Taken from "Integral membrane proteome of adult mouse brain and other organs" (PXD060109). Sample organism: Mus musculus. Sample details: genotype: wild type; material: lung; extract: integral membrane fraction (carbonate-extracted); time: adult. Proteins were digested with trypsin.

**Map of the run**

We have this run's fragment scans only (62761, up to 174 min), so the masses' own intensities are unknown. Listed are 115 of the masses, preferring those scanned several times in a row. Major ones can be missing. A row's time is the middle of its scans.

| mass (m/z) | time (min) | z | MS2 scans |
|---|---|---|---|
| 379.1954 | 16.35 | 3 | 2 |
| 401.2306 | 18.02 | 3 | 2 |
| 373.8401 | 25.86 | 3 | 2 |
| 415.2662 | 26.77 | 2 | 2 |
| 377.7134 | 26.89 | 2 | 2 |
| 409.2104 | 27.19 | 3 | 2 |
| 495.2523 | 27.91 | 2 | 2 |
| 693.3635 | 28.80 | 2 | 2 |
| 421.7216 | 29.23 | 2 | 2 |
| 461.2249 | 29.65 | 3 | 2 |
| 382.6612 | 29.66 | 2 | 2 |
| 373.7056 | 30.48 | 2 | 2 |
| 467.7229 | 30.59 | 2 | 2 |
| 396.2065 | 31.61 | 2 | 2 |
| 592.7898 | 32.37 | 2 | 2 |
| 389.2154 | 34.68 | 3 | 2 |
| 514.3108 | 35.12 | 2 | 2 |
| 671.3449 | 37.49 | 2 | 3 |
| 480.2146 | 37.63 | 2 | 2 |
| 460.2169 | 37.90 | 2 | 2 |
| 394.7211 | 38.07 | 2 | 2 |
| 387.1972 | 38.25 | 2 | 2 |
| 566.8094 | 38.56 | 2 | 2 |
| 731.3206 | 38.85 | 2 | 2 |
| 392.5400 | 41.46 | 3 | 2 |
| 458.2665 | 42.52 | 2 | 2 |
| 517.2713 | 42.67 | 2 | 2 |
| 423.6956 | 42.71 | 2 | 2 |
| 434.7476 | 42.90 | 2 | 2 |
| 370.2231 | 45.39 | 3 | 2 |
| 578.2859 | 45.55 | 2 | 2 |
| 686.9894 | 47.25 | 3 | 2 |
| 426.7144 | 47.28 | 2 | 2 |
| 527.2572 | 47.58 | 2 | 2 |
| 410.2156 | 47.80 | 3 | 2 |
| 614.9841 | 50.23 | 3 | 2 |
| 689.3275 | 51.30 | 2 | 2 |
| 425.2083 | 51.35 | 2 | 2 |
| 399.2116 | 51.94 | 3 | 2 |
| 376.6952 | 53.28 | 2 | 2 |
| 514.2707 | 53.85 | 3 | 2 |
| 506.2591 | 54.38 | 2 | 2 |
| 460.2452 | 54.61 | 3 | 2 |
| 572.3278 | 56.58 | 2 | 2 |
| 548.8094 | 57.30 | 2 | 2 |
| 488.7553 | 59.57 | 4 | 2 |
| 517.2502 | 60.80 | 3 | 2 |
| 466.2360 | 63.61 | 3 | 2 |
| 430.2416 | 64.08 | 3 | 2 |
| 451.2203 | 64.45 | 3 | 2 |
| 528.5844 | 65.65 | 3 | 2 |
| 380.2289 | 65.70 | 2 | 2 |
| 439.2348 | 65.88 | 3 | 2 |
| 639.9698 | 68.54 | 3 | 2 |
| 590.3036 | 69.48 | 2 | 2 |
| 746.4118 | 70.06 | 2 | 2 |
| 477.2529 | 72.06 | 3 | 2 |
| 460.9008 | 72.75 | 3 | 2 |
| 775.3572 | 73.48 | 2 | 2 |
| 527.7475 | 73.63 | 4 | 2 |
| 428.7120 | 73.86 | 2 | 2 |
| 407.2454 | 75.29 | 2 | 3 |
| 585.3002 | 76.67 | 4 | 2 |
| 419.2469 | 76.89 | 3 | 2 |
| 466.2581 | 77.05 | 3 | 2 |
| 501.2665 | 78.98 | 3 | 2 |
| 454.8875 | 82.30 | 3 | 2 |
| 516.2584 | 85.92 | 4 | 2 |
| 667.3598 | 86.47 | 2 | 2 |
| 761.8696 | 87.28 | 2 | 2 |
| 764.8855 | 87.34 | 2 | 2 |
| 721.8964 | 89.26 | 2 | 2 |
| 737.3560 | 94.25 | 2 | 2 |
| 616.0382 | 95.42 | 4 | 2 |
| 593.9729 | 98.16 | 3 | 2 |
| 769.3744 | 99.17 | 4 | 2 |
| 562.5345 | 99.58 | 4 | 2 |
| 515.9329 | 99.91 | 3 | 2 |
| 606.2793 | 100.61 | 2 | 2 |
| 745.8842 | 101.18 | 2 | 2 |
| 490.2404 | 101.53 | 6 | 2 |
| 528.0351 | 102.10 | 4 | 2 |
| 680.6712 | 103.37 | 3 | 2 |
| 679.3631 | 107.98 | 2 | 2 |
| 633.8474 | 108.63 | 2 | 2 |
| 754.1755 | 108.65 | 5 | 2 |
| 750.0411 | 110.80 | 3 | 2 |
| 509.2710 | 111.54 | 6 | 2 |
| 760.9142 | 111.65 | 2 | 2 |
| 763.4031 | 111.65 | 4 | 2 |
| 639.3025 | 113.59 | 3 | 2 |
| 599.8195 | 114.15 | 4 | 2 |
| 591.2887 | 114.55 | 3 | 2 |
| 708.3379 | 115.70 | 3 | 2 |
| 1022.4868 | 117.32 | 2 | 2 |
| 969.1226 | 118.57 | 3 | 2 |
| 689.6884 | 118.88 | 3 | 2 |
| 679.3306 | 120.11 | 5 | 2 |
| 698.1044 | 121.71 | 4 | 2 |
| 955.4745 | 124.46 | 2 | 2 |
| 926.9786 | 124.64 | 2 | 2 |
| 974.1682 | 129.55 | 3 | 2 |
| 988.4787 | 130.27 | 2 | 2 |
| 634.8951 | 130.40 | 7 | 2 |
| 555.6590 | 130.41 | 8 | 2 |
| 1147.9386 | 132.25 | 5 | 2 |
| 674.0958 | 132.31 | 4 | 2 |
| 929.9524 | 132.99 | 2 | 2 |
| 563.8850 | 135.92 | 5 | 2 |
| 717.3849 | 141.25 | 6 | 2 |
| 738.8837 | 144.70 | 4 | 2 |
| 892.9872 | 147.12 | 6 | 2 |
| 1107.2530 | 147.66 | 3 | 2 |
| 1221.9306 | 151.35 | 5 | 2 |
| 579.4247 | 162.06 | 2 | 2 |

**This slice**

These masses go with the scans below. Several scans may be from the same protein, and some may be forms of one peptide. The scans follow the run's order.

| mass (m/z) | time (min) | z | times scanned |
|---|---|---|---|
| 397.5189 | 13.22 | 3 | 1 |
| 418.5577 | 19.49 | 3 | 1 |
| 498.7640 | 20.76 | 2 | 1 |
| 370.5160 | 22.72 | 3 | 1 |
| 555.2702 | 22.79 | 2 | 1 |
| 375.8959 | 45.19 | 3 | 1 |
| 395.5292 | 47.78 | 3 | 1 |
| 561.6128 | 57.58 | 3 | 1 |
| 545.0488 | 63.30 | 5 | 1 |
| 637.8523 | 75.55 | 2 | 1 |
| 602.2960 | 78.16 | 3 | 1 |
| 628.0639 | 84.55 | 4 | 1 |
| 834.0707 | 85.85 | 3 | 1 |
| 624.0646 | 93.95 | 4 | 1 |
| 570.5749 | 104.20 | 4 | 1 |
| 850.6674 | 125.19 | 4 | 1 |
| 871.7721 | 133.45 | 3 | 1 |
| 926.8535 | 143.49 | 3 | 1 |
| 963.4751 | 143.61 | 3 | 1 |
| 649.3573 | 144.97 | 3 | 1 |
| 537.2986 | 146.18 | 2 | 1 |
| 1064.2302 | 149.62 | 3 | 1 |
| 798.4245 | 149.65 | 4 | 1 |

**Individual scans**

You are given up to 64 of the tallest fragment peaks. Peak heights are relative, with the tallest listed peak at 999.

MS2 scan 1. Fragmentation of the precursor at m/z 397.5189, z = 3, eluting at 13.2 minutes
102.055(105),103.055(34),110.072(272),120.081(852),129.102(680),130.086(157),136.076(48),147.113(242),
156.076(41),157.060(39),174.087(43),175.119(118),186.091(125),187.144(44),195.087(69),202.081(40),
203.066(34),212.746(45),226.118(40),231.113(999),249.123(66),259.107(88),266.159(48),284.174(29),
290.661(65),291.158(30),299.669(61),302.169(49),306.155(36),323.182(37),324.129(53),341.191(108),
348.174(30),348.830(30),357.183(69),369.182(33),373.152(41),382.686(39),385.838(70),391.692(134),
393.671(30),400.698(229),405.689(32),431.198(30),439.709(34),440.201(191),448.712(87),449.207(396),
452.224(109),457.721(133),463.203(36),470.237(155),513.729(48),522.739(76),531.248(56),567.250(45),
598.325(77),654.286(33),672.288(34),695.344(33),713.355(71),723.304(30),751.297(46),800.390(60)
Likeliest peptide: EFNSDKEGHK [0.99]
Protein: Complement C3 (C3, P01027)
Peak assignments: [(120.08, "imm F"), (129.10, "y1-H2O"), (449.21, "y8-NH3++"), (110.07, "imm H"), (147.11, "y1"), (400.70, "y7++"), (130.09, "y1-NH3"), (470.24, "y4"), (391.69, "y7-H2O++"), (457.72, "y8++"), (452.22, "y4-H2O"), (341.19, "y3"), (102.06, "a1"), (259.11, "b2-H2O"), (448.71, "y8-H2O++"), (598.33, "y5"), (522.74, "y9-NH3++"), (713.36, "y6"), (195.09, "int(GH)"), (357.18, "y6++"), (249.12, "a2"), (290.66, "y5-H2O++"), (299.67, "y5++"), (800.39, "y7"), (531.25, "y9++"), (324.13, "int(EGH)"), (266.16, "y2-H2O"), (174.09, "int(NS-CO)"), (373.15, "b3-H2O"), (202.08, "int(NS)"), (323.18, "y3-H2O"), (203.07, "int(SD)"), (695.34, "y6-H2O"), (291.16, "y5-NH3++"), (348.17, "y6-H2O++"), (284.17, "y2")]

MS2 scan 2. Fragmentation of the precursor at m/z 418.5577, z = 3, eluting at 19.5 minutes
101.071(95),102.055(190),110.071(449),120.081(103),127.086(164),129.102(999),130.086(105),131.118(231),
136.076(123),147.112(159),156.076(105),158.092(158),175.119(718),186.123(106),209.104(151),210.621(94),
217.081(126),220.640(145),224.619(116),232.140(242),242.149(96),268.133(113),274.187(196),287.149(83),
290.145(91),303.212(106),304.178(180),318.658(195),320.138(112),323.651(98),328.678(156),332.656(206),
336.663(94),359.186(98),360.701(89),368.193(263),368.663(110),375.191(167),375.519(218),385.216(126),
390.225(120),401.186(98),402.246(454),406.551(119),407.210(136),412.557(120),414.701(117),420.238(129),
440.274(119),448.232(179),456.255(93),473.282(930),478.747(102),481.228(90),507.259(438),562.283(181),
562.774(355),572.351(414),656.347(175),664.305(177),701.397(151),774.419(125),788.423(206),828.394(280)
Likeliest peptide: EKAHSEVAQVR [0.99]
Protein: Ankycorbin (Rai14, Q9EP71)
Peak assignments: [(473.28, "y4"), (175.12, "y1"), (402.25, "y3"), (110.07, "imm H"), (572.35, "y5"), (332.66, "b6-H2O++"), (788.42, "y7"), (274.19, "y2"), (102.06, "a1"), (448.23, "b4-H2O"), (664.31, "b6-H2O"), (158.09, "y1-NH3"), (701.40, "y6"), (385.22, "y3-NH3"), (412.56, "prec-H2O+++"), (224.62, "b4-H2O++"), (268.13, "b5-H2O++"), (101.07, "imm Q"), (456.26, "y4-NH3")]

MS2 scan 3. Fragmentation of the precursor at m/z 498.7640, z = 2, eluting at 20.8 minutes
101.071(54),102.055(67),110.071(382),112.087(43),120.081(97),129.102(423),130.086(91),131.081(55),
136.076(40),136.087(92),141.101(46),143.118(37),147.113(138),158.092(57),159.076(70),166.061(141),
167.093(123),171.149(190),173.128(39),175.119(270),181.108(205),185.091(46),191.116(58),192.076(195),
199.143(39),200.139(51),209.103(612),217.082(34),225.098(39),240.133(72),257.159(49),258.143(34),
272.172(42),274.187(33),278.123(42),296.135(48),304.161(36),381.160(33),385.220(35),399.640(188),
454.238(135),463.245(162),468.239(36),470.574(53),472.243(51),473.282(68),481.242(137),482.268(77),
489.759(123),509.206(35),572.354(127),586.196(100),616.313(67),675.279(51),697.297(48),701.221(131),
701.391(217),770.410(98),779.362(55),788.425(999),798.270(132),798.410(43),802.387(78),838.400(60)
Relative to scan 2, this peptide measures about 257.14 Da lighter. The peaks in common include scan 2's y1, y2, y4, y5, y6 and y7.
Likeliest peptide: AHSEVAQVR [0.99]
Protein: Ankycorbin (Rai14, Q9EP71)
Peak assignments: [(788.43, "y7"), (209.10, "b2"), (110.07, "imm H"), (175.12, "y1"), (701.39, "y6"), (181.11, "a2"), (463.25, "y8++"), (454.24, "y8-H2O++"), (572.35, "y5"), (489.76, "prec-H2O++"), (770.41, "y7-H2O"), (473.28, "y4"), (102.06, "imm E"), (158.09, "y1-NH3"), (101.07, "imm Q"), (257.16, "y2-NH3"), (296.14, "b3"), (112.09, "imm R-NH3"), (278.12, "b3-H2O"), (225.10, "int(HS)"), (385.22, "y3-NH3"), (217.08, "int(SE)"), (274.19, "y2")]

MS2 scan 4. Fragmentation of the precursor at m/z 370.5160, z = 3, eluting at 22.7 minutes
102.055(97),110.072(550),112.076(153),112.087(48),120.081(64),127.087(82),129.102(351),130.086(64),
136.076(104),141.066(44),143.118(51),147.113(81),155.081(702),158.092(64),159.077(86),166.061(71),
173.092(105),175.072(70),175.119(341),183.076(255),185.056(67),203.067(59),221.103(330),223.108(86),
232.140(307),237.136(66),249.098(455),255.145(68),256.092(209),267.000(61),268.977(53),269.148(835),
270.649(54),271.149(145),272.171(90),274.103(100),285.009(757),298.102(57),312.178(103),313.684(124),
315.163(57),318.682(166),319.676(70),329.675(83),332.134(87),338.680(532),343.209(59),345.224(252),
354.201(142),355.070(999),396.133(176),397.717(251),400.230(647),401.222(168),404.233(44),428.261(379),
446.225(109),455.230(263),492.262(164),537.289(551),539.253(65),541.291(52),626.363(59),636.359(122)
Likeliest peptide: EADSAVHGAPR [0.99]
Protein: Lysosomal dipeptide transporter MFSD1 (Mfsd1, Q9DC37)
Peak assignments: [(269.15, "y5++"), (400.23, "y4"), (537.29, "y5"), (110.07, "imm H"), (175.12, "y1"), (455.23, "y9++"), (183.08, "b2-H2O"), (397.72, "y8++"), (256.09, "int(ADS-H2O)"), (318.68, "y6++"), (354.20, "y7++"), (636.36, "y6"), (446.23, "y9-H2O++"), (173.09, "a2"), (274.10, "int(ADS)"), (102.06, "a1"), (272.17, "y2"), (255.15, "y2-NH3"), (158.09, "y1-NH3"), (343.21, "y3"), (298.10, "b3-H2O"), (112.09, "imm R-NH3")]

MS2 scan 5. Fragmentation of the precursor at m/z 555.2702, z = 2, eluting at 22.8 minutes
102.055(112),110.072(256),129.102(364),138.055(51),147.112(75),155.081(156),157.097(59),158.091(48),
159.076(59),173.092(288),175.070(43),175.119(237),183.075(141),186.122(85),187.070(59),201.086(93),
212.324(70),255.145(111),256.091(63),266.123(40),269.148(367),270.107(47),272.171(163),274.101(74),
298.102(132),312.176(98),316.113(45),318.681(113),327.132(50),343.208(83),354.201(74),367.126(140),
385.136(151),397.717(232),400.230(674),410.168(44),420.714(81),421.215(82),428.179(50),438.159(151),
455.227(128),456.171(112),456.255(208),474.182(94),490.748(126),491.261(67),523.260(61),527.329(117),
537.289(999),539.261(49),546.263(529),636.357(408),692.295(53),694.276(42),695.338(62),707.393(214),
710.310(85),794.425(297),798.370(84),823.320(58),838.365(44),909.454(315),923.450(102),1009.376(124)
The same neutral mass as scan 4, at another charge and at about the same time. Shared peaks include that scan's y4, y5, y5++, y6, y6++, y7++, y8++ and y9++.
Likeliest peptide: EADSAVHGAPR [0.99]
Protein: Lysosomal dipeptide transporter MFSD1 (Mfsd1, Q9DC37)
Peak assignments: [(537.29, "y5"), (400.23, "y4"), (546.26, "prec-H2O++"), (636.36, "y6"), (269.15, "y5++"), (909.45, "y9"), (794.43, "y8"), (173.09, "a2"), (110.07, "imm H"), (175.12, "y1"), (397.72, "y8++"), (707.39, "y7"), (272.17, "y2"), (385.14, "b4-H2O"), (183.08, "b2-H2O"), (298.10, "b3-H2O"), (455.23, "y9++"), (490.75, "y10++"), (318.68, "y6++"), (456.17, "b5-H2O"), (102.06, "a1"), (255.15, "y2-NH3"), (474.18, "b5"), (201.09, "b2"), (710.31, "b7"), (343.21, "y3"), (354.20, "y7++"), (274.10, "int(ADS)"), (256.09, "int(ADS-H2O)"), (187.07, "int(AD)"), (159.08, "int(SA)"), (692.30, "b7-H2O"), (158.09, "y1-NH3"), (316.11, "b3"), (838.37, "b9"), (266.12, "int(HGA)")]

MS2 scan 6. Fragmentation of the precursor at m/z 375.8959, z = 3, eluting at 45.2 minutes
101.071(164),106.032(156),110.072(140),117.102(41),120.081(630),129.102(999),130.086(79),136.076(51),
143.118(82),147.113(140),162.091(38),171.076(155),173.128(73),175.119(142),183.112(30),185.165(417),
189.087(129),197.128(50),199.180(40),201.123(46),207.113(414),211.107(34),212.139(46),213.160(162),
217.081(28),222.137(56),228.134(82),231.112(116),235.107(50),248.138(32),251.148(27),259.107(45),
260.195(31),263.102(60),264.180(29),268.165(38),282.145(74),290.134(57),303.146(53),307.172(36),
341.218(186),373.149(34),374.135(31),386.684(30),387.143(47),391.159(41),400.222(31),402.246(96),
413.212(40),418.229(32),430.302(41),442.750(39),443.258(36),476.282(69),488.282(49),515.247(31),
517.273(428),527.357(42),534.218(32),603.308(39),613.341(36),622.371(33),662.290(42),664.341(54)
Likeliest peptide: KISLAHSLTR [0.90]
Protein: Complement C3 (C3, P01027)
Peak assignments: [(175.12, "y1"), (110.07, "imm H"), (476.28, "y4"), (442.75, "y8++"), (307.17, "y5++"), (613.34, "y5")]

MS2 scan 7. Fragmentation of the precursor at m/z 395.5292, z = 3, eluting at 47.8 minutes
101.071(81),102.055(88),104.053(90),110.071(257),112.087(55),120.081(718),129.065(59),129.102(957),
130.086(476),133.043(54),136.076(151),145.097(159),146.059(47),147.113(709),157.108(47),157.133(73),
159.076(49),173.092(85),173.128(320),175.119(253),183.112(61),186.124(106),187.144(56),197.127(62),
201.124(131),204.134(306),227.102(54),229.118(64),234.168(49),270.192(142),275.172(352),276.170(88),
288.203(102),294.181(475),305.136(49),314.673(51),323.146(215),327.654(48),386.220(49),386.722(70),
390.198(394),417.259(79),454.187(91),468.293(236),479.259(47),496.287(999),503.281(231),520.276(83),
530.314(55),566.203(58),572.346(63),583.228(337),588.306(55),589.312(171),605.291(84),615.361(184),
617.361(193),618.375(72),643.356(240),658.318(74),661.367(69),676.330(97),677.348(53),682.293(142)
Likeliest peptide: ANHMEVLDAGK [0.99]
Protein: Purine nucleoside phosphorylase (Pnp, P23492)
Peak assignments: [(129.10, "y1-H2O"), (147.11, "y1"), (130.09, "y1-NH3"), (390.20, "y4"), (275.17, "y3"), (583.23, "b5"), (204.13, "y2"), (110.07, "imm H"), (503.28, "y5"), (323.15, "b3"), (682.29, "b6"), (186.12, "y2-H2O"), (454.19, "b4"), (104.05, "imm M"), (102.06, "imm E"), (566.20, "b5-NH3"), (305.14, "b3-H2O")]

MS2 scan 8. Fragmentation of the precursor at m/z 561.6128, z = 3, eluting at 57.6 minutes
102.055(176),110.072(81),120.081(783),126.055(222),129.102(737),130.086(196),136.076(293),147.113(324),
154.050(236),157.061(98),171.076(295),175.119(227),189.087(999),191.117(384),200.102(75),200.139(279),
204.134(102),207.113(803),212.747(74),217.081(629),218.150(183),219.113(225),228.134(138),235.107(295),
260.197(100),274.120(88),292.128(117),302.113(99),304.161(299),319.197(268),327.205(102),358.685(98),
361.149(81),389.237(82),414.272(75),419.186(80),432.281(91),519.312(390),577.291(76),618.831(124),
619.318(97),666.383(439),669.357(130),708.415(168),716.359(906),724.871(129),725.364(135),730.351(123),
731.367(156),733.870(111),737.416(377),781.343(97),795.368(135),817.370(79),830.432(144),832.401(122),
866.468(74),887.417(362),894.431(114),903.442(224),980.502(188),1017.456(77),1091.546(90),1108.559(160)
Likeliest peptide: SEETKQNEAFSLTAK [0.99]
Protein: Complement C3 (C3, P01027)
Peak assignments: [(189.09, "a2"), (207.11, "int(FS-CO)"), (120.08, "imm F"), (129.10, "y1-H2O"), (217.08, "b2"), (666.38, "y6"), (519.31, "y5"), (191.12, "int(AF-CO)"), (737.42, "y7"), (147.11, "y1"), (235.11, "int(FS)"), (200.14, "y2-H2O"), (319.20, "y3"), (219.11, "int(AF)"), (130.09, "y1-NH3"), (980.50, "y9"), (218.15, "y2"), (102.06, "imm E"), (1108.56, "y10"), (725.36, "y13-NH3++"), (669.36, "y12++"), (724.87, "y13-H2O++"), (618.83, "y11++"), (733.87, "y13++"), (432.28, "y4"), (1091.55, "y10-NH3"), (817.37, "b7"), (1017.46, "b9"), (414.27, "y4-H2O"), (866.47, "y8")]

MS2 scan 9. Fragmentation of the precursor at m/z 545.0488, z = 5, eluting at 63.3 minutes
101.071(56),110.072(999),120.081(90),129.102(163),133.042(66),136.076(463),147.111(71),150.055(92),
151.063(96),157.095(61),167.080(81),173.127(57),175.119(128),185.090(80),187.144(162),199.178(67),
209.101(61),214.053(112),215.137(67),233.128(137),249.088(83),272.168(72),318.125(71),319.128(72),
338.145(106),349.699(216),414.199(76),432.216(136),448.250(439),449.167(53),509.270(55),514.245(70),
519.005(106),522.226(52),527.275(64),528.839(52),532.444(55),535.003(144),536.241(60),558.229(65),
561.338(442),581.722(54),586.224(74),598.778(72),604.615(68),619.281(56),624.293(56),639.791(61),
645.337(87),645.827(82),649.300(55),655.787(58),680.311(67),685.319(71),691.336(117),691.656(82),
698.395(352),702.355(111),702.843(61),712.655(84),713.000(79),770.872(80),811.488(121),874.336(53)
Likeliest peptide: TM[Oxidation]EAHPYSTM[Oxidation]HNSNNYLHLSVSR [0.99]
Protein: Complement C3 (C3, P01027)
Peak assignments: [(110.07, "imm H"), (136.08, "imm Y"), (561.34, "y5"), (448.25, "y4"), (698.40, "y6"), (349.70, "y6++"), (175.12, "y1"), (811.49, "y7"), (702.36, "y12++"), (338.15, "int(EAH)"), (645.34, "y11++"), (712.66, "y18+++"), (249.09, "b2"), (185.09, "b2-CH4SO"), (770.87, "y13++"), (586.22, "b5"), (272.17, "y5-H2O++"), (680.31, "y17+++"), (558.23, "a5"), (209.10, "int(AH)"), (619.28, "b6-CH4SO"), (874.34, "b15++"), (449.17, "b4"), (522.23, "b5-CH4SO")]

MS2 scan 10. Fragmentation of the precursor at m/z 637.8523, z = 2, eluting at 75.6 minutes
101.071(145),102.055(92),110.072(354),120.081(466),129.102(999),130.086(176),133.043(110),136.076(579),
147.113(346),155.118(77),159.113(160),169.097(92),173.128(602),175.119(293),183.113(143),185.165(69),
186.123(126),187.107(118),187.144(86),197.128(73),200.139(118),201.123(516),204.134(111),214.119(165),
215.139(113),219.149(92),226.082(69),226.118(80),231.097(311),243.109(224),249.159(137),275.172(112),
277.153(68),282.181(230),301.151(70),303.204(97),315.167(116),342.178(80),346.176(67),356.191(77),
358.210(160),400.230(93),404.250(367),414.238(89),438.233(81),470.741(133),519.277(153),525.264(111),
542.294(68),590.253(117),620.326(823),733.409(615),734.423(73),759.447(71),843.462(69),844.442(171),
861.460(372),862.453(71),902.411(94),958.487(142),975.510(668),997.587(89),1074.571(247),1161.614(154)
Likeliest peptide: LSVNQITDTGVK [0.98]
Protein: Nucleotide-binding oligomerization domain-containing protein 1 (Nod1, Q8BHB0)
Peak assignments: [(129.10, "y1-H2O"), (620.33, "y6"), (975.51, "y9"), (733.41, "y7"), (173.13, "a2"), (201.12, "b2"), (861.46, "y8"), (404.25, "y4"), (147.11, "y1"), (1074.57, "y10"), (282.18, "b3-H2O"), (243.11, "int(NQ)"), (130.09, "y1-NH3"), (844.44, "y8-NH3"), (214.12, "int(VN)"), (159.11, "int(SV-CO)"), (1161.61, "y11"), (519.28, "y5"), (101.07, "imm Q"), (183.11, "b2-H2O"), (958.49, "y9-NH3"), (186.12, "int(VN-CO)"), (187.11, "int(SV)"), (215.14, "int(IT)"), (525.26, "b5-NH3"), (303.20, "y3"), (169.10, "int(SV-H2O)"), (414.24, "b4"), (187.14, "int(IT-CO)"), (342.18, "int(VNQ)"), (356.19, "int(NQI)"), (197.13, "int(IT-H2O)"), (301.15, "int(SVN)"), (843.46, "y8-H2O"), (542.29, "b5")]

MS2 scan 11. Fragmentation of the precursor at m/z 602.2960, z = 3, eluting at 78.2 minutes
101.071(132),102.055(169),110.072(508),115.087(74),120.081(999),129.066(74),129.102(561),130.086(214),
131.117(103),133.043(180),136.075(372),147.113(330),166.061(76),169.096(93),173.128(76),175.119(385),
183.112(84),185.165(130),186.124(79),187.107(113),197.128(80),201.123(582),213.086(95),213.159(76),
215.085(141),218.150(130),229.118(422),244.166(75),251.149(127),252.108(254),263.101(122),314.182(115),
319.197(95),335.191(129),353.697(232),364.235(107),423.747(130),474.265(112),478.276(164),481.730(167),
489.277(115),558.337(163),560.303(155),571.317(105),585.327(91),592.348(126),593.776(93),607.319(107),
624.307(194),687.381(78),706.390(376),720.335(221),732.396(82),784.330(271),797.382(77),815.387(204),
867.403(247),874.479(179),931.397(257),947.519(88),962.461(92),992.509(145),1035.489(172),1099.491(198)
Likeliest peptide: VELLHNPAFC[Carbamidomethyl]SM[Oxidation]ATAK [0.99]
Protein: Complement C3 (C3, P01027)
Peak assignments: [(120.08, "imm F"), (201.12, "a2"), (129.10, "y1-H2O"), (110.07, "imm H"), (229.12, "b2"), (706.39, "b6"), (147.11, "y1"), (784.33, "y7"), (931.40, "y8"), (252.11, "int(HN)"), (867.40, "y8-CH4SO"), (353.70, "b6++"), (720.34, "y7-CH4SO"), (130.09, "y1-NH3"), (1099.49, "y10"), (624.31, "y6"), (133.04, "imm C(cam)"), (874.48, "b8"), (1035.49, "y10-CH4SO"), (102.06, "imm E"), (478.28, "int(LLHN)"), (560.30, "y6-CH4SO"), (218.15, "y2"), (251.15, "int(LH)"), (592.35, "b5"), (187.11, "y4-NH3++"), (364.24, "int(LLH)"), (319.20, "y3"), (169.10, "int(PA)")]

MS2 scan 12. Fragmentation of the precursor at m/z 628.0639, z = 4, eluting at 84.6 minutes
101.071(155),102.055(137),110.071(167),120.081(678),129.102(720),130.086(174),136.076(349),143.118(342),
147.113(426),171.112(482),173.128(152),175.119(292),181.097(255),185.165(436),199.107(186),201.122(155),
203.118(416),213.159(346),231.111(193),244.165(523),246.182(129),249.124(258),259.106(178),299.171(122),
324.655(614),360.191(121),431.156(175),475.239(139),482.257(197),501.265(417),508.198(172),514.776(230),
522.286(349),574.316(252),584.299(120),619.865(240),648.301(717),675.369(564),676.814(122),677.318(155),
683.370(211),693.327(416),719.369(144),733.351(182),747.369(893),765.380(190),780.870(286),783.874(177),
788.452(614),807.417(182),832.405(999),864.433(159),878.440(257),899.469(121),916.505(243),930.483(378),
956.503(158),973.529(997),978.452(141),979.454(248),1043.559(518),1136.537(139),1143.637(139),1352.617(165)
Likeliest peptide: KGESVM[Oxidation]VVPTLSEEEAKQC[Carbamidomethyl]FPK [0.99]
Protein: Peroxiredoxin-6 (Prdx6, O08709)
Peak assignments: [(832.41, "y14++"), (747.37, "b7"), (129.10, "y1-H2O"), (648.30, "b6"), (120.08, "imm F"), (324.66, "b6++"), (244.17, "y2"), (147.11, "y1"), (501.27, "b5"), (683.37, "b7-CH4SO"), (807.42, "y6"), (733.35, "y12++"), (783.87, "y13++"), (130.09, "y1-NH3"), (1352.62, "y11"), (101.07, "imm Q"), (677.32, "y11++ iso1"), (719.37, "a7"), (1136.54, "y9"), (102.06, "imm E"), (676.81, "y11++"), (584.30, "b6-CH4SO")]

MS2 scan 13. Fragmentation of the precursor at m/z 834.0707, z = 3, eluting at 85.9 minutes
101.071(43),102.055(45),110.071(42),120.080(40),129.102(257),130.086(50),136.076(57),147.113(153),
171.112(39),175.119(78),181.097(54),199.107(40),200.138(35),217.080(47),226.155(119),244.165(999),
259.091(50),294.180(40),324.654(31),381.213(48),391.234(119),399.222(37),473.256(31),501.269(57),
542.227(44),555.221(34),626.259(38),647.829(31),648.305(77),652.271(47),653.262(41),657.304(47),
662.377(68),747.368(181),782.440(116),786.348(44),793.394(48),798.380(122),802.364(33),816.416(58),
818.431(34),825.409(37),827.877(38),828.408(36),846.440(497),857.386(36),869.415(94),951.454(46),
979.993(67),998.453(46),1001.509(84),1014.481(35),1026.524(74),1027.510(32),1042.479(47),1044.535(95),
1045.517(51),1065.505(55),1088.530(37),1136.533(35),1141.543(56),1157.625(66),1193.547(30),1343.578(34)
Relative to scan 12, this peptide measures about 9.04 Da lighter. Recurring here: scan 12's b5, b6, b6++, b7, y1 and y2. Shifted by that mass, divided by the ion's charge: scan 12's y6 to 798.38, y11 to 1343.58, y14++ to 827.88.
Likeliest peptide: KGESVM[Oxidation]VVPTLSEEEAKQC[Trioxidation]FPK [0.90]
Protein: Peroxiredoxin-6 (Prdx6, O08709)
Peak assignments: [(244.17, "y2"), (846.44, "b8"), (129.10, "y1-H2O"), (747.37, "b7"), (147.11, "y1"), (798.38, "y6"), (391.23, "y3"), (226.16, "y2-H2O"), (782.44, "b8-CH4SO"), (1044.54, "b10"), (869.42, "y7"), (648.31, "b6"), (1026.52, "b10-H2O"), (979.99, "b18++"), (1157.63, "b11"), (501.27, "b5"), (181.10, "int(PT-H2O)"), (259.09, "int(EE)"), (130.09, "y1-NH3"), (217.08, "int(ES)"), (657.30, "int(PTLSEE)"), (998.45, "y8"), (102.06, "imm E"), (542.23, "y4"), (101.07, "imm Q"), (653.26, "y5-NH3"), (120.08, "imm F"), (199.11, "int(PT)"), (171.11, "int(PT-CO)"), (827.88, "y14++"), (399.22, "int(PTLS)"), (200.14, "int(AK)"), (555.22, "int(KQC[Trioxidation]F)"), (1343.58, "y11"), (1027.51, "b10-NH3"), (324.65, "b6++")]

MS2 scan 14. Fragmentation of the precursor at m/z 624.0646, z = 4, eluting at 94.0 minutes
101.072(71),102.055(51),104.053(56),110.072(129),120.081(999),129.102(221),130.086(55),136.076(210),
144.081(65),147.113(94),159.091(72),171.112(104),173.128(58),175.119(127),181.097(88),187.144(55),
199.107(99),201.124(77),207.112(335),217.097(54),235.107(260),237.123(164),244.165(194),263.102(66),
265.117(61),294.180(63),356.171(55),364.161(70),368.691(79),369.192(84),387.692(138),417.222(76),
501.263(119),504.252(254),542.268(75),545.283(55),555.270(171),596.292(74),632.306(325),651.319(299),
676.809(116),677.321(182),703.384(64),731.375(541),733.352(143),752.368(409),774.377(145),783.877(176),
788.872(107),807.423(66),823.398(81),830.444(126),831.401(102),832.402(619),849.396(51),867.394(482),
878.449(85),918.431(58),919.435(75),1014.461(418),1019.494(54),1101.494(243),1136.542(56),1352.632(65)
Against scan 12, this peptide measures about 16.00 Da lighter. Recurring here: that scan's y1, y2, y6, y9, y11++, y12++, y13++ and y14++. Moved by the same mass: scan 12's b6 to 632.31, b7 to 731.38.
Likeliest peptide: KGESVMVVPTLSEEEAKQC[Carbamidomethyl]FPK [0.99]
Protein: Peroxiredoxin-6 (Prdx6, O08709)
Peak assignments: [(120.08, "imm F"), (832.40, "y14++"), (731.38, "b7"), (632.31, "b6"), (504.25, "y8++"), (129.10, "y1-H2O"), (244.17, "y2"), (783.88, "y13++"), (555.27, "y14+++"), (733.35, "y12++"), (830.44, "b8"), (501.26, "b5"), (676.81, "y11++"), (171.11, "int(PT-CO)"), (199.11, "int(PT)"), (147.11, "y1"), (181.10, "int(PT-H2O)"), (878.45, "y7"), (823.40, "y14-H2O++"), (201.12, "int(LS)"), (101.07, "imm Q"), (807.42, "y6"), (703.38, "a7"), (173.13, "int(LS-CO)"), (1136.54, "y9"), (104.05, "imm M"), (130.09, "y1-NH3"), (102.06, "imm E")]
Probably mixed in: FSFDTFSNQR, charge 2, m/z 624.79; its peaks: y1 175.12, b2 235.11, y3 417.22, y5 651.32, y6 752.37, y7 867.39, y8 1014.46, y9 1101.49

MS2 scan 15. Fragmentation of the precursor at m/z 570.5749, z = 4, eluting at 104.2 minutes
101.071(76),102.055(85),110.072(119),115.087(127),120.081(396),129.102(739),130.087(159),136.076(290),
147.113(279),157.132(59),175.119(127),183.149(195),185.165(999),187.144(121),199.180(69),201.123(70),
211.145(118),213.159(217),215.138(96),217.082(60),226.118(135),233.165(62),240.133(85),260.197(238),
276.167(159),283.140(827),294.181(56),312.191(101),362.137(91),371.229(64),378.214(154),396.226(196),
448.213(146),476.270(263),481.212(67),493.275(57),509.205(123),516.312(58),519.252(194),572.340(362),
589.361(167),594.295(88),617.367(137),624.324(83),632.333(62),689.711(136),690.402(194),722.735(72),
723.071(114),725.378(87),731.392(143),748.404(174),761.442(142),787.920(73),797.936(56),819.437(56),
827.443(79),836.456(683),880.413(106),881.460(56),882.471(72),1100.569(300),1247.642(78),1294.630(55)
Likeliest peptide: not identified

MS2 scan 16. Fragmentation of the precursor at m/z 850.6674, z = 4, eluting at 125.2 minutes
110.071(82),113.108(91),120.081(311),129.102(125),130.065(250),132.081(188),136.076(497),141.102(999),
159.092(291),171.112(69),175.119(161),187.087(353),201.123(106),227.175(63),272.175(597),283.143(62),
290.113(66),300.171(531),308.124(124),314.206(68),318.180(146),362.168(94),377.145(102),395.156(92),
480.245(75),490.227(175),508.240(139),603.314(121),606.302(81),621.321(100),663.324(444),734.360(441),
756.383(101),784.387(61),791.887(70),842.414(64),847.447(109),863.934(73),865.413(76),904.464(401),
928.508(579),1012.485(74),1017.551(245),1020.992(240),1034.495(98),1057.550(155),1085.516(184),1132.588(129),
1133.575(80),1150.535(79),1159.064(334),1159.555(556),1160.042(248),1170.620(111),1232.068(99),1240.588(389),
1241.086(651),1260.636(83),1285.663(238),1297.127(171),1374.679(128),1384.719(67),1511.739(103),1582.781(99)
Likeliest peptide: unidentified

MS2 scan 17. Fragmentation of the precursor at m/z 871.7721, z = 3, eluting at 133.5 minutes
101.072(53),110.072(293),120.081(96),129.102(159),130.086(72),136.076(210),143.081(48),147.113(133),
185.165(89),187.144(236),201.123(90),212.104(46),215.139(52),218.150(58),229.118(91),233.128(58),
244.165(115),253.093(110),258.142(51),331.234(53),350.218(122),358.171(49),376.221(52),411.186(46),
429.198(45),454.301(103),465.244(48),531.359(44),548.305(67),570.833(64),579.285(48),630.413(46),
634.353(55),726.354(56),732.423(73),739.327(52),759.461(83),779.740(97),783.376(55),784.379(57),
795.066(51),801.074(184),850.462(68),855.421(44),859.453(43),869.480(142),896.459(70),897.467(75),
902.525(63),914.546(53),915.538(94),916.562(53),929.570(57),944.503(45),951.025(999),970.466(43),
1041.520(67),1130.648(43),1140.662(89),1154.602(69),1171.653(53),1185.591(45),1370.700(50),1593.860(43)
Likeliest peptide: VEPTETFYYIDDPNGLEVSIIAK [0.90]
Protein: Complement C3 (C3, P01027)
Peak assignments: [(136.08, "imm Y"), (129.10, "y1-H2O"), (147.11, "y1"), (120.08, "imm F"), (229.12, "b2"), (201.12, "a2"), (1140.66, "y11"), (759.46, "y7"), (130.09, "y1-NH3"), (896.46, "y16-H2O++"), (570.83, "y11++"), (218.15, "y2"), (929.57, "y9"), (331.23, "y3"), (739.33, "int(PTETFY)"), (630.41, "y6"), (429.20, "int(PTET)")]
Probably mixed in: VIHDNFGIVEGLM[Oxidation]TTVHAITATQK, charge 3, m/z 871.12; its peaks: b3 350.22, y3 376.22, b4 465.24, y5 548.31, b5 579.29, b6 726.35, y7 732.42, b7 783.38, y8 869.48

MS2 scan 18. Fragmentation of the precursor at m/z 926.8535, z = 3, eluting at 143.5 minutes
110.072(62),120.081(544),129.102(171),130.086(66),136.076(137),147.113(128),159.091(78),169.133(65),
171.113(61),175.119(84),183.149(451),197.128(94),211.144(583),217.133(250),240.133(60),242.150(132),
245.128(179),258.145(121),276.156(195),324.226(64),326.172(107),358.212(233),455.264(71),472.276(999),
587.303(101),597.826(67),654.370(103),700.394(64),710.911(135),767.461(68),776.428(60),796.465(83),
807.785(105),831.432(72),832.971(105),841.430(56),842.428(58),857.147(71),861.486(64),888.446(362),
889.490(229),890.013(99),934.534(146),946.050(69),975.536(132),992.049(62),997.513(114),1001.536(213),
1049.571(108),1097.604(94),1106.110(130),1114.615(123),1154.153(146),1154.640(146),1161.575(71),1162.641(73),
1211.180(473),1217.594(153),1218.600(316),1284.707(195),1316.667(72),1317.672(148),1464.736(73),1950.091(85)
Likeliest peptide: LPFPIIDDKGRDLAILLGMLDPVEK [0.99]
Protein: Peroxiredoxin-6 (Prdx6, O08709)
Peak assignments: [(472.28, "y4"), (211.14, "b2"), (120.08, "imm F"), (1211.18, "y22++"), (183.15, "a2"), (888.45, "y8"), (217.13, "int(PF-CO)"), (358.21, "b3"), (1001.54, "y9"), (276.16, "y2"), (1284.71, "y23++"), (245.13, "int(PF)"), (129.10, "y1-H2O"), (934.53, "y17++"), (1154.15, "b21++"), (1106.11, "y20++"), (147.11, "y1"), (1114.62, "y10"), (258.15, "y2-H2O"), (1049.57, "y19++"), (326.17, "int(LDP)"), (807.79, "y22+++"), (832.97, "b15++"), (587.30, "y5"), (1097.60, "y10-NH3"), (197.13, "int(PV)"), (796.47, "b7"), (1162.64, "y21++"), (831.43, "y7"), (455.26, "b4"), (946.05, "b17++"), (130.09, "y1-NH3"), (169.13, "int(PV-CO)"), (861.49, "y16-H2O++"), (700.39, "y6"), (324.23, "int(PII)"), (992.05, "y18++"), (171.11, "int(LG)"), (776.43, "b14++")]

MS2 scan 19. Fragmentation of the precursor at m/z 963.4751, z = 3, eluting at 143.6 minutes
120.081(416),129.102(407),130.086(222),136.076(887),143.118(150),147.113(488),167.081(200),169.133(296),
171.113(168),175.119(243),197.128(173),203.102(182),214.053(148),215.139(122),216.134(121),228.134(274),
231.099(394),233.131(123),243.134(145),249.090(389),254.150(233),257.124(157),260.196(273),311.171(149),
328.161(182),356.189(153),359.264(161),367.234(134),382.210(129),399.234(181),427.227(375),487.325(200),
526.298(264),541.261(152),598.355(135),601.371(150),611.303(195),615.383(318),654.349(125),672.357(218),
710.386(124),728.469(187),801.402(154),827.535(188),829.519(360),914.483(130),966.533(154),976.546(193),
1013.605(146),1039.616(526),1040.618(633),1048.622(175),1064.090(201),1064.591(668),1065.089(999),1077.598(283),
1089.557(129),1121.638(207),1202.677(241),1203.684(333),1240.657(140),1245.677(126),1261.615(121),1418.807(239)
Likeliest peptide: TELTNIELLDDFDEYTM[Oxidation]TIQQVIK [0.99]
Protein: Complement C3 (C3, P01027)
Peak assignments: [(136.08, "imm Y"), (147.11, "y1"), (120.08, "imm F"), (129.10, "y1-H2O"), (231.10, "b2"), (427.23, "b4-H2O"), (829.52, "y7"), (615.38, "y5"), (1077.60, "y9"), (260.20, "y2"), (130.09, "y1-NH3"), (672.36, "b6"), (487.33, "y4"), (976.55, "y8"), (728.47, "y6"), (203.10, "a2"), (359.26, "y3"), (801.40, "b7"), (541.26, "b5-H2O"), (1013.61, "y9-CH4SO"), (1240.66, "y10"), (598.36, "y5-NH3"), (914.48, "b8"), (654.35, "b6-H2O")]
Probably mixed in: VAGAGAVGLGGDYDGVTM[Oxidation]LPVGLEDVSKYPDLIAELLR, charge 4, m/z 962.50; its peaks: b2 171.11, y1 175.12, b3 228.13, b7 526.30, y5 601.37, y7 827.54, y9 1039.62, y10 1202.68

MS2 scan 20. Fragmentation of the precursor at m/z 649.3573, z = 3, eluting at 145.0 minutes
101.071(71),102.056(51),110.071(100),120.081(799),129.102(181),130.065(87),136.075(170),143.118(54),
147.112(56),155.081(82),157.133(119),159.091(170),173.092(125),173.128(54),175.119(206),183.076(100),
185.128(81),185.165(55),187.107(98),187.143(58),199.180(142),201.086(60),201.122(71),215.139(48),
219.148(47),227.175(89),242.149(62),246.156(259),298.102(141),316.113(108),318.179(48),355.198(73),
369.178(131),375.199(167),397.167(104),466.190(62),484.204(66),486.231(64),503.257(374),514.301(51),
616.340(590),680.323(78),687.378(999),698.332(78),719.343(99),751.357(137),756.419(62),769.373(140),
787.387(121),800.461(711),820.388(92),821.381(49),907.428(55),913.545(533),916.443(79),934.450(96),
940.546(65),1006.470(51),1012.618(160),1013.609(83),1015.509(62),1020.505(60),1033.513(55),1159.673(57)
Likeliest peptide: EADVSLTAFVLIALQEAR [0.99]
Protein: Complement C3 (C3, P01027)
Peak assignments: [(687.38, "y6"), (120.08, "imm F"), (800.46, "y7"), (616.34, "y5"), (913.55, "y8"), (503.26, "y4"), (246.16, "y2"), (175.12, "y1"), (375.20, "y3"), (1012.62, "y9"), (199.18, "int(LI-CO)"), (298.10, "b3-H2O"), (769.37, "b8-H2O"), (173.09, "a2"), (787.39, "b8"), (157.13, "int(IA-CO)"), (316.11, "b3"), (397.17, "b4-H2O"), (183.08, "b2-H2O"), (187.11, "int(VS)"), (934.45, "b9"), (227.18, "int(LI)"), (185.13, "int(IA)"), (916.44, "b9-H2O"), (698.33, "b7-H2O"), (101.07, "imm Q"), (201.12, "int(SL)"), (484.20, "b5-H2O"), (486.23, "y4-NH3"), (242.15, "int(LQ)"), (1015.51, "b10-H2O"), (201.09, "b2"), (187.14, "int(LT-CO)"), (1159.67, "y10"), (1033.51, "b10"), (173.13, "int(SL-CO)"), (102.06, "a1"), (318.18, "int(AFV)"), (215.14, "int(LT)")]

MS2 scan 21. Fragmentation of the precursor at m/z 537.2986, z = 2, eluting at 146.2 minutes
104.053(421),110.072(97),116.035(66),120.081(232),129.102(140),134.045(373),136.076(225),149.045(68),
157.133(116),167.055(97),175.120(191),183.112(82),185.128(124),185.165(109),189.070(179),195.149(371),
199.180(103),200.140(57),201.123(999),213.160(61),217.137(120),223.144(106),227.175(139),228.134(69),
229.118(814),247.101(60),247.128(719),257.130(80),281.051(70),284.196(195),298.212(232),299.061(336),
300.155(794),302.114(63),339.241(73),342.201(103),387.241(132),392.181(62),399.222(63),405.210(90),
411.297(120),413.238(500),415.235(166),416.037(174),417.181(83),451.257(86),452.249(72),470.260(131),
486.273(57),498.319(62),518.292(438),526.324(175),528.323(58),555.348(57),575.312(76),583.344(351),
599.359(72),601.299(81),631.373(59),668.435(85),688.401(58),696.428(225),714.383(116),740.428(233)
Likeliest peptide: DLAILLGMLD [0.99]
Protein: Peroxiredoxin-6 (Prdx6, O08709)
Peak assignments: [(201.12, "a2"), (229.12, "b2"), (300.16, "b3"), (247.13, "y2"), (413.24, "b4"), (104.05, "imm M"), (134.05, "y1"), (298.21, "int(LAI)"), (696.43, "b7"), (284.20, "int(LLG)"), (189.07, "int(GM)"), (526.32, "b5"), (415.24, "int(LLGM)"), (227.18, "int(IL)"), (185.13, "int(LA)"), (411.30, "int(LAIL)"), (157.13, "int(LA-CO)"), (199.18, "int(IL-CO)"), (668.44, "a7"), (417.18, "y4-H2O"), (116.04, "y1-H2O")]

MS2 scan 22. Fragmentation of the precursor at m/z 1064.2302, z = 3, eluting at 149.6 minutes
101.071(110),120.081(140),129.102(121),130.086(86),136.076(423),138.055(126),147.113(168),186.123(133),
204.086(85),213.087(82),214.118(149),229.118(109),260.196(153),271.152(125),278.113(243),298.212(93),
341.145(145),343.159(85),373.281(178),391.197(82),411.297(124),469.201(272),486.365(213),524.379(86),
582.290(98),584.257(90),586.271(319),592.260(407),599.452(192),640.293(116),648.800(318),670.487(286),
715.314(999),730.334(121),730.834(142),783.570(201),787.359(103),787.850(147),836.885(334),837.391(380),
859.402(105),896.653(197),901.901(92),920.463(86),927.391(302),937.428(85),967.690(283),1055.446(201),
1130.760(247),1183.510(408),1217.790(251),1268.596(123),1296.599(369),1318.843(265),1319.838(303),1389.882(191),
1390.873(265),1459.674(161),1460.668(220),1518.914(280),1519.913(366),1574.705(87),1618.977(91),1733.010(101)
Likeliest peptide: NRWEEPDQQLYNVEATSYALLALLLLK [0.99]
Protein: Complement C3 (C3, P01027)
Peak assignments: [(715.31, "b5"), (136.08, "imm Y"), (1183.51, "b9"), (592.26, "b9++"), (837.39, "b13++ iso1"), (1296.60, "b10"), (1519.91, "y14 iso1"), (836.89, "b13++"), (586.27, "b4"), (648.80, "b10++"), (1319.84, "y12 iso1"), (927.39, "b7"), (670.49, "y6"), (967.69, "y9"), (1518.91, "y14"), (469.20, "int(PDQQ)"), (1318.84, "y12"), (1217.79, "y11"), (1130.76, "y10"), (278.11, "int(YN)"), (1460.67, "b11 iso1"), (486.37, "y4"), (783.57, "y7"), (1055.45, "b8"), (896.65, "y8"), (599.45, "y5"), (1389.88, "y13"), (373.28, "y3"), (147.11, "y1"), (1459.67, "b11"), (260.20, "y2"), (214.12, "int(NV)"), (341.15, "int(PDQ)"), (730.83, "b11++ iso1"), (186.12, "int(NV-CO)"), (271.15, "b2"), (411.30, "int(LLAL)"), (1268.60, "a10"), (129.10, "y1-H2O"), (730.33, "b11++"), (640.29, "b10-NH3++"), (101.07, "imm Q"), (229.12, "b3++"), (787.36, "b12++"), (582.29, "int(PDQQL)"), (298.21, "int(ALL)"), (130.09, "y1-NH3"), (343.16, "int(NVE)"), (391.20, "int(LYN)"), (213.09, "int(PD)")]

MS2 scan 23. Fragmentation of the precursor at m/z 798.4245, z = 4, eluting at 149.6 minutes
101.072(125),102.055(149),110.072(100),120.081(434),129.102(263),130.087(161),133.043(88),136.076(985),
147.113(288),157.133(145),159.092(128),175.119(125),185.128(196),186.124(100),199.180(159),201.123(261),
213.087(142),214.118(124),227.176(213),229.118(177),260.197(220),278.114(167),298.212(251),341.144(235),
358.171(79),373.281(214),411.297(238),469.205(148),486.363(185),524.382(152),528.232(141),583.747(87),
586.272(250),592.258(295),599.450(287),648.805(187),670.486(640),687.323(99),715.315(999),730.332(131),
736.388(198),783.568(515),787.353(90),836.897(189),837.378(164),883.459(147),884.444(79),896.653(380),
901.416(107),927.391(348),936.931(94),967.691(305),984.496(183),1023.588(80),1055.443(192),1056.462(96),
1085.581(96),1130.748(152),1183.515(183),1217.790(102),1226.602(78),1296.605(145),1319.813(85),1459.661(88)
The same neutral mass as scan 22, at another charge and at about the same time. Shared peaks include that scan's y4, y5, y6, y7, y8, y9, y10 and y11.
Likeliest peptide: NRWEEPDQQLYNVEATSYALLALLLLK [0.99]
Protein: Complement C3 (C3, P01027)
Peak assignments: [(715.32, "b5"), (136.08, "imm Y"), (670.49, "y6"), (783.57, "y7"), (896.65, "y8"), (927.39, "b7"), (967.69, "y9"), (592.26, "b9++"), (147.11, "y1"), (599.45, "y5"), (129.10, "y1-H2O"), (298.21, "int(ALL)"), (586.27, "b4"), (411.30, "int(LLAL)"), (341.14, "int(PDQ)"), (260.20, "y2"), (373.28, "y3"), (227.18, "int(LL)"), (185.13, "int(AL)"), (1055.44, "b8"), (836.90, "b13++"), (648.81, "b10++"), (486.36, "y4"), (1183.52, "b9"), (229.12, "b3++"), (278.11, "int(YN)"), (130.09, "y1-NH3"), (199.18, "int(LL-CO)"), (1130.75, "y10"), (102.06, "imm E"), (469.21, "int(PDQQ)"), (1296.61, "b10"), (157.13, "int(AL-CO)"), (213.09, "int(PD)"), (528.23, "b8++"), (730.33, "b11++"), (159.09, "imm W"), (101.07, "imm Q"), (214.12, "int(NV)"), (901.42, "b14++"), (1217.79, "y11"), (186.12, "int(NV-CO)"), (687.32, "a5"), (936.93, "b15++"), (787.35, "b12++"), (1459.66, "b11"), (583.75, "b9-NH3++")]

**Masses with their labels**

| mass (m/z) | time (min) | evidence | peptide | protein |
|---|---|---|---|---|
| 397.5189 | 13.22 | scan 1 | EFNSDKEGHK | C3 |
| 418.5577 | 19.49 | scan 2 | EKAHSEVAQVR | Rai14 |
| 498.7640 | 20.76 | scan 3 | AHSEVAQVR | Rai14 |
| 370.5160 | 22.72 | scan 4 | EADSAVHGAPR | Mfsd1 |
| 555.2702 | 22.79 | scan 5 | EADSAVHGAPR | Mfsd1 |
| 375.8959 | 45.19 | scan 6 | KISLAHSLTR | C3 |
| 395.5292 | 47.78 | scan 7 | ANHMEVLDAGK | Pnp |
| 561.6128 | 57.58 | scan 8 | SEETKQNEAFSLTAK | C3 |
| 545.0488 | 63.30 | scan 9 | TM[Oxidation]EAHPYSTM[Oxidation]HNSNNYLHLSVSR | C3 |
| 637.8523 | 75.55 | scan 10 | LSVNQITDTGVK | Nod1 |
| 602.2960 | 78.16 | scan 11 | VELLHNPAFC[Carbamidomethyl]SM[Oxidation]ATAK | C3 |
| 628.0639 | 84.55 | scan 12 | KGESVM[Oxidation]VVPTLSEEEAKQC[Carbamidomethyl]FPK | Prdx6 |
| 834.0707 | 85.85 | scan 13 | KGESVM[Oxidation]VVPTLSEEEAKQC[Trioxidation]FPK | Prdx6 |
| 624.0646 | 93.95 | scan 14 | KGESVMVVPTLSEEEAKQC[Carbamidomethyl]FPK | Prdx6 |
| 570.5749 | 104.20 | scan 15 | unknown | - |
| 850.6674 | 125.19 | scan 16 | unknown | - |
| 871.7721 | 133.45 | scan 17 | VEPTETFYYIDDPNGLEVSIIAK | C3 |
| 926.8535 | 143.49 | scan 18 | LPFPIIDDKGRDLAILLGMLDPVEK | Prdx6 |
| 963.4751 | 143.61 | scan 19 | TELTNIELLDDFDEYTM[Oxidation]TIQQVIK | C3 |
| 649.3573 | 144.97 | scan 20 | EADVSLTAFVLIALQEAR | C3 |
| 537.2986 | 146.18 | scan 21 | DLAILLGMLD | Prdx6 |
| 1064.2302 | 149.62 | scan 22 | NRWEEPDQQLYNVEATSYALLALLLLK | C3 |
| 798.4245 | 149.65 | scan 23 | NRWEEPDQQLYNVEATSYALLALLLLK | C3 |

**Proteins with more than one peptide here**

- Scans 1, 6, 8, 9, 11, 17, 19, 20, 22 and 23: 9 peptides of Complement C3 (C3, P01027). These scans cover residues 96-105, 237-259, 282-291, 440-462, 864-879, 1138-1155, 1218-1244, 1321-1335 and 1547-1570 of its 1663 residues.
- Scans 2 and 3: 2 peptides of Ankycorbin (Rai14, Q9EP71). These scans cover residues 814-824 of its 979 residues.
- Scans 12, 13, 14, 18 and 21: 3 peptides of Peroxiredoxin-6 (Prdx6, O08709). These scans cover residues 98-122 and 183-204 of its 224 residues.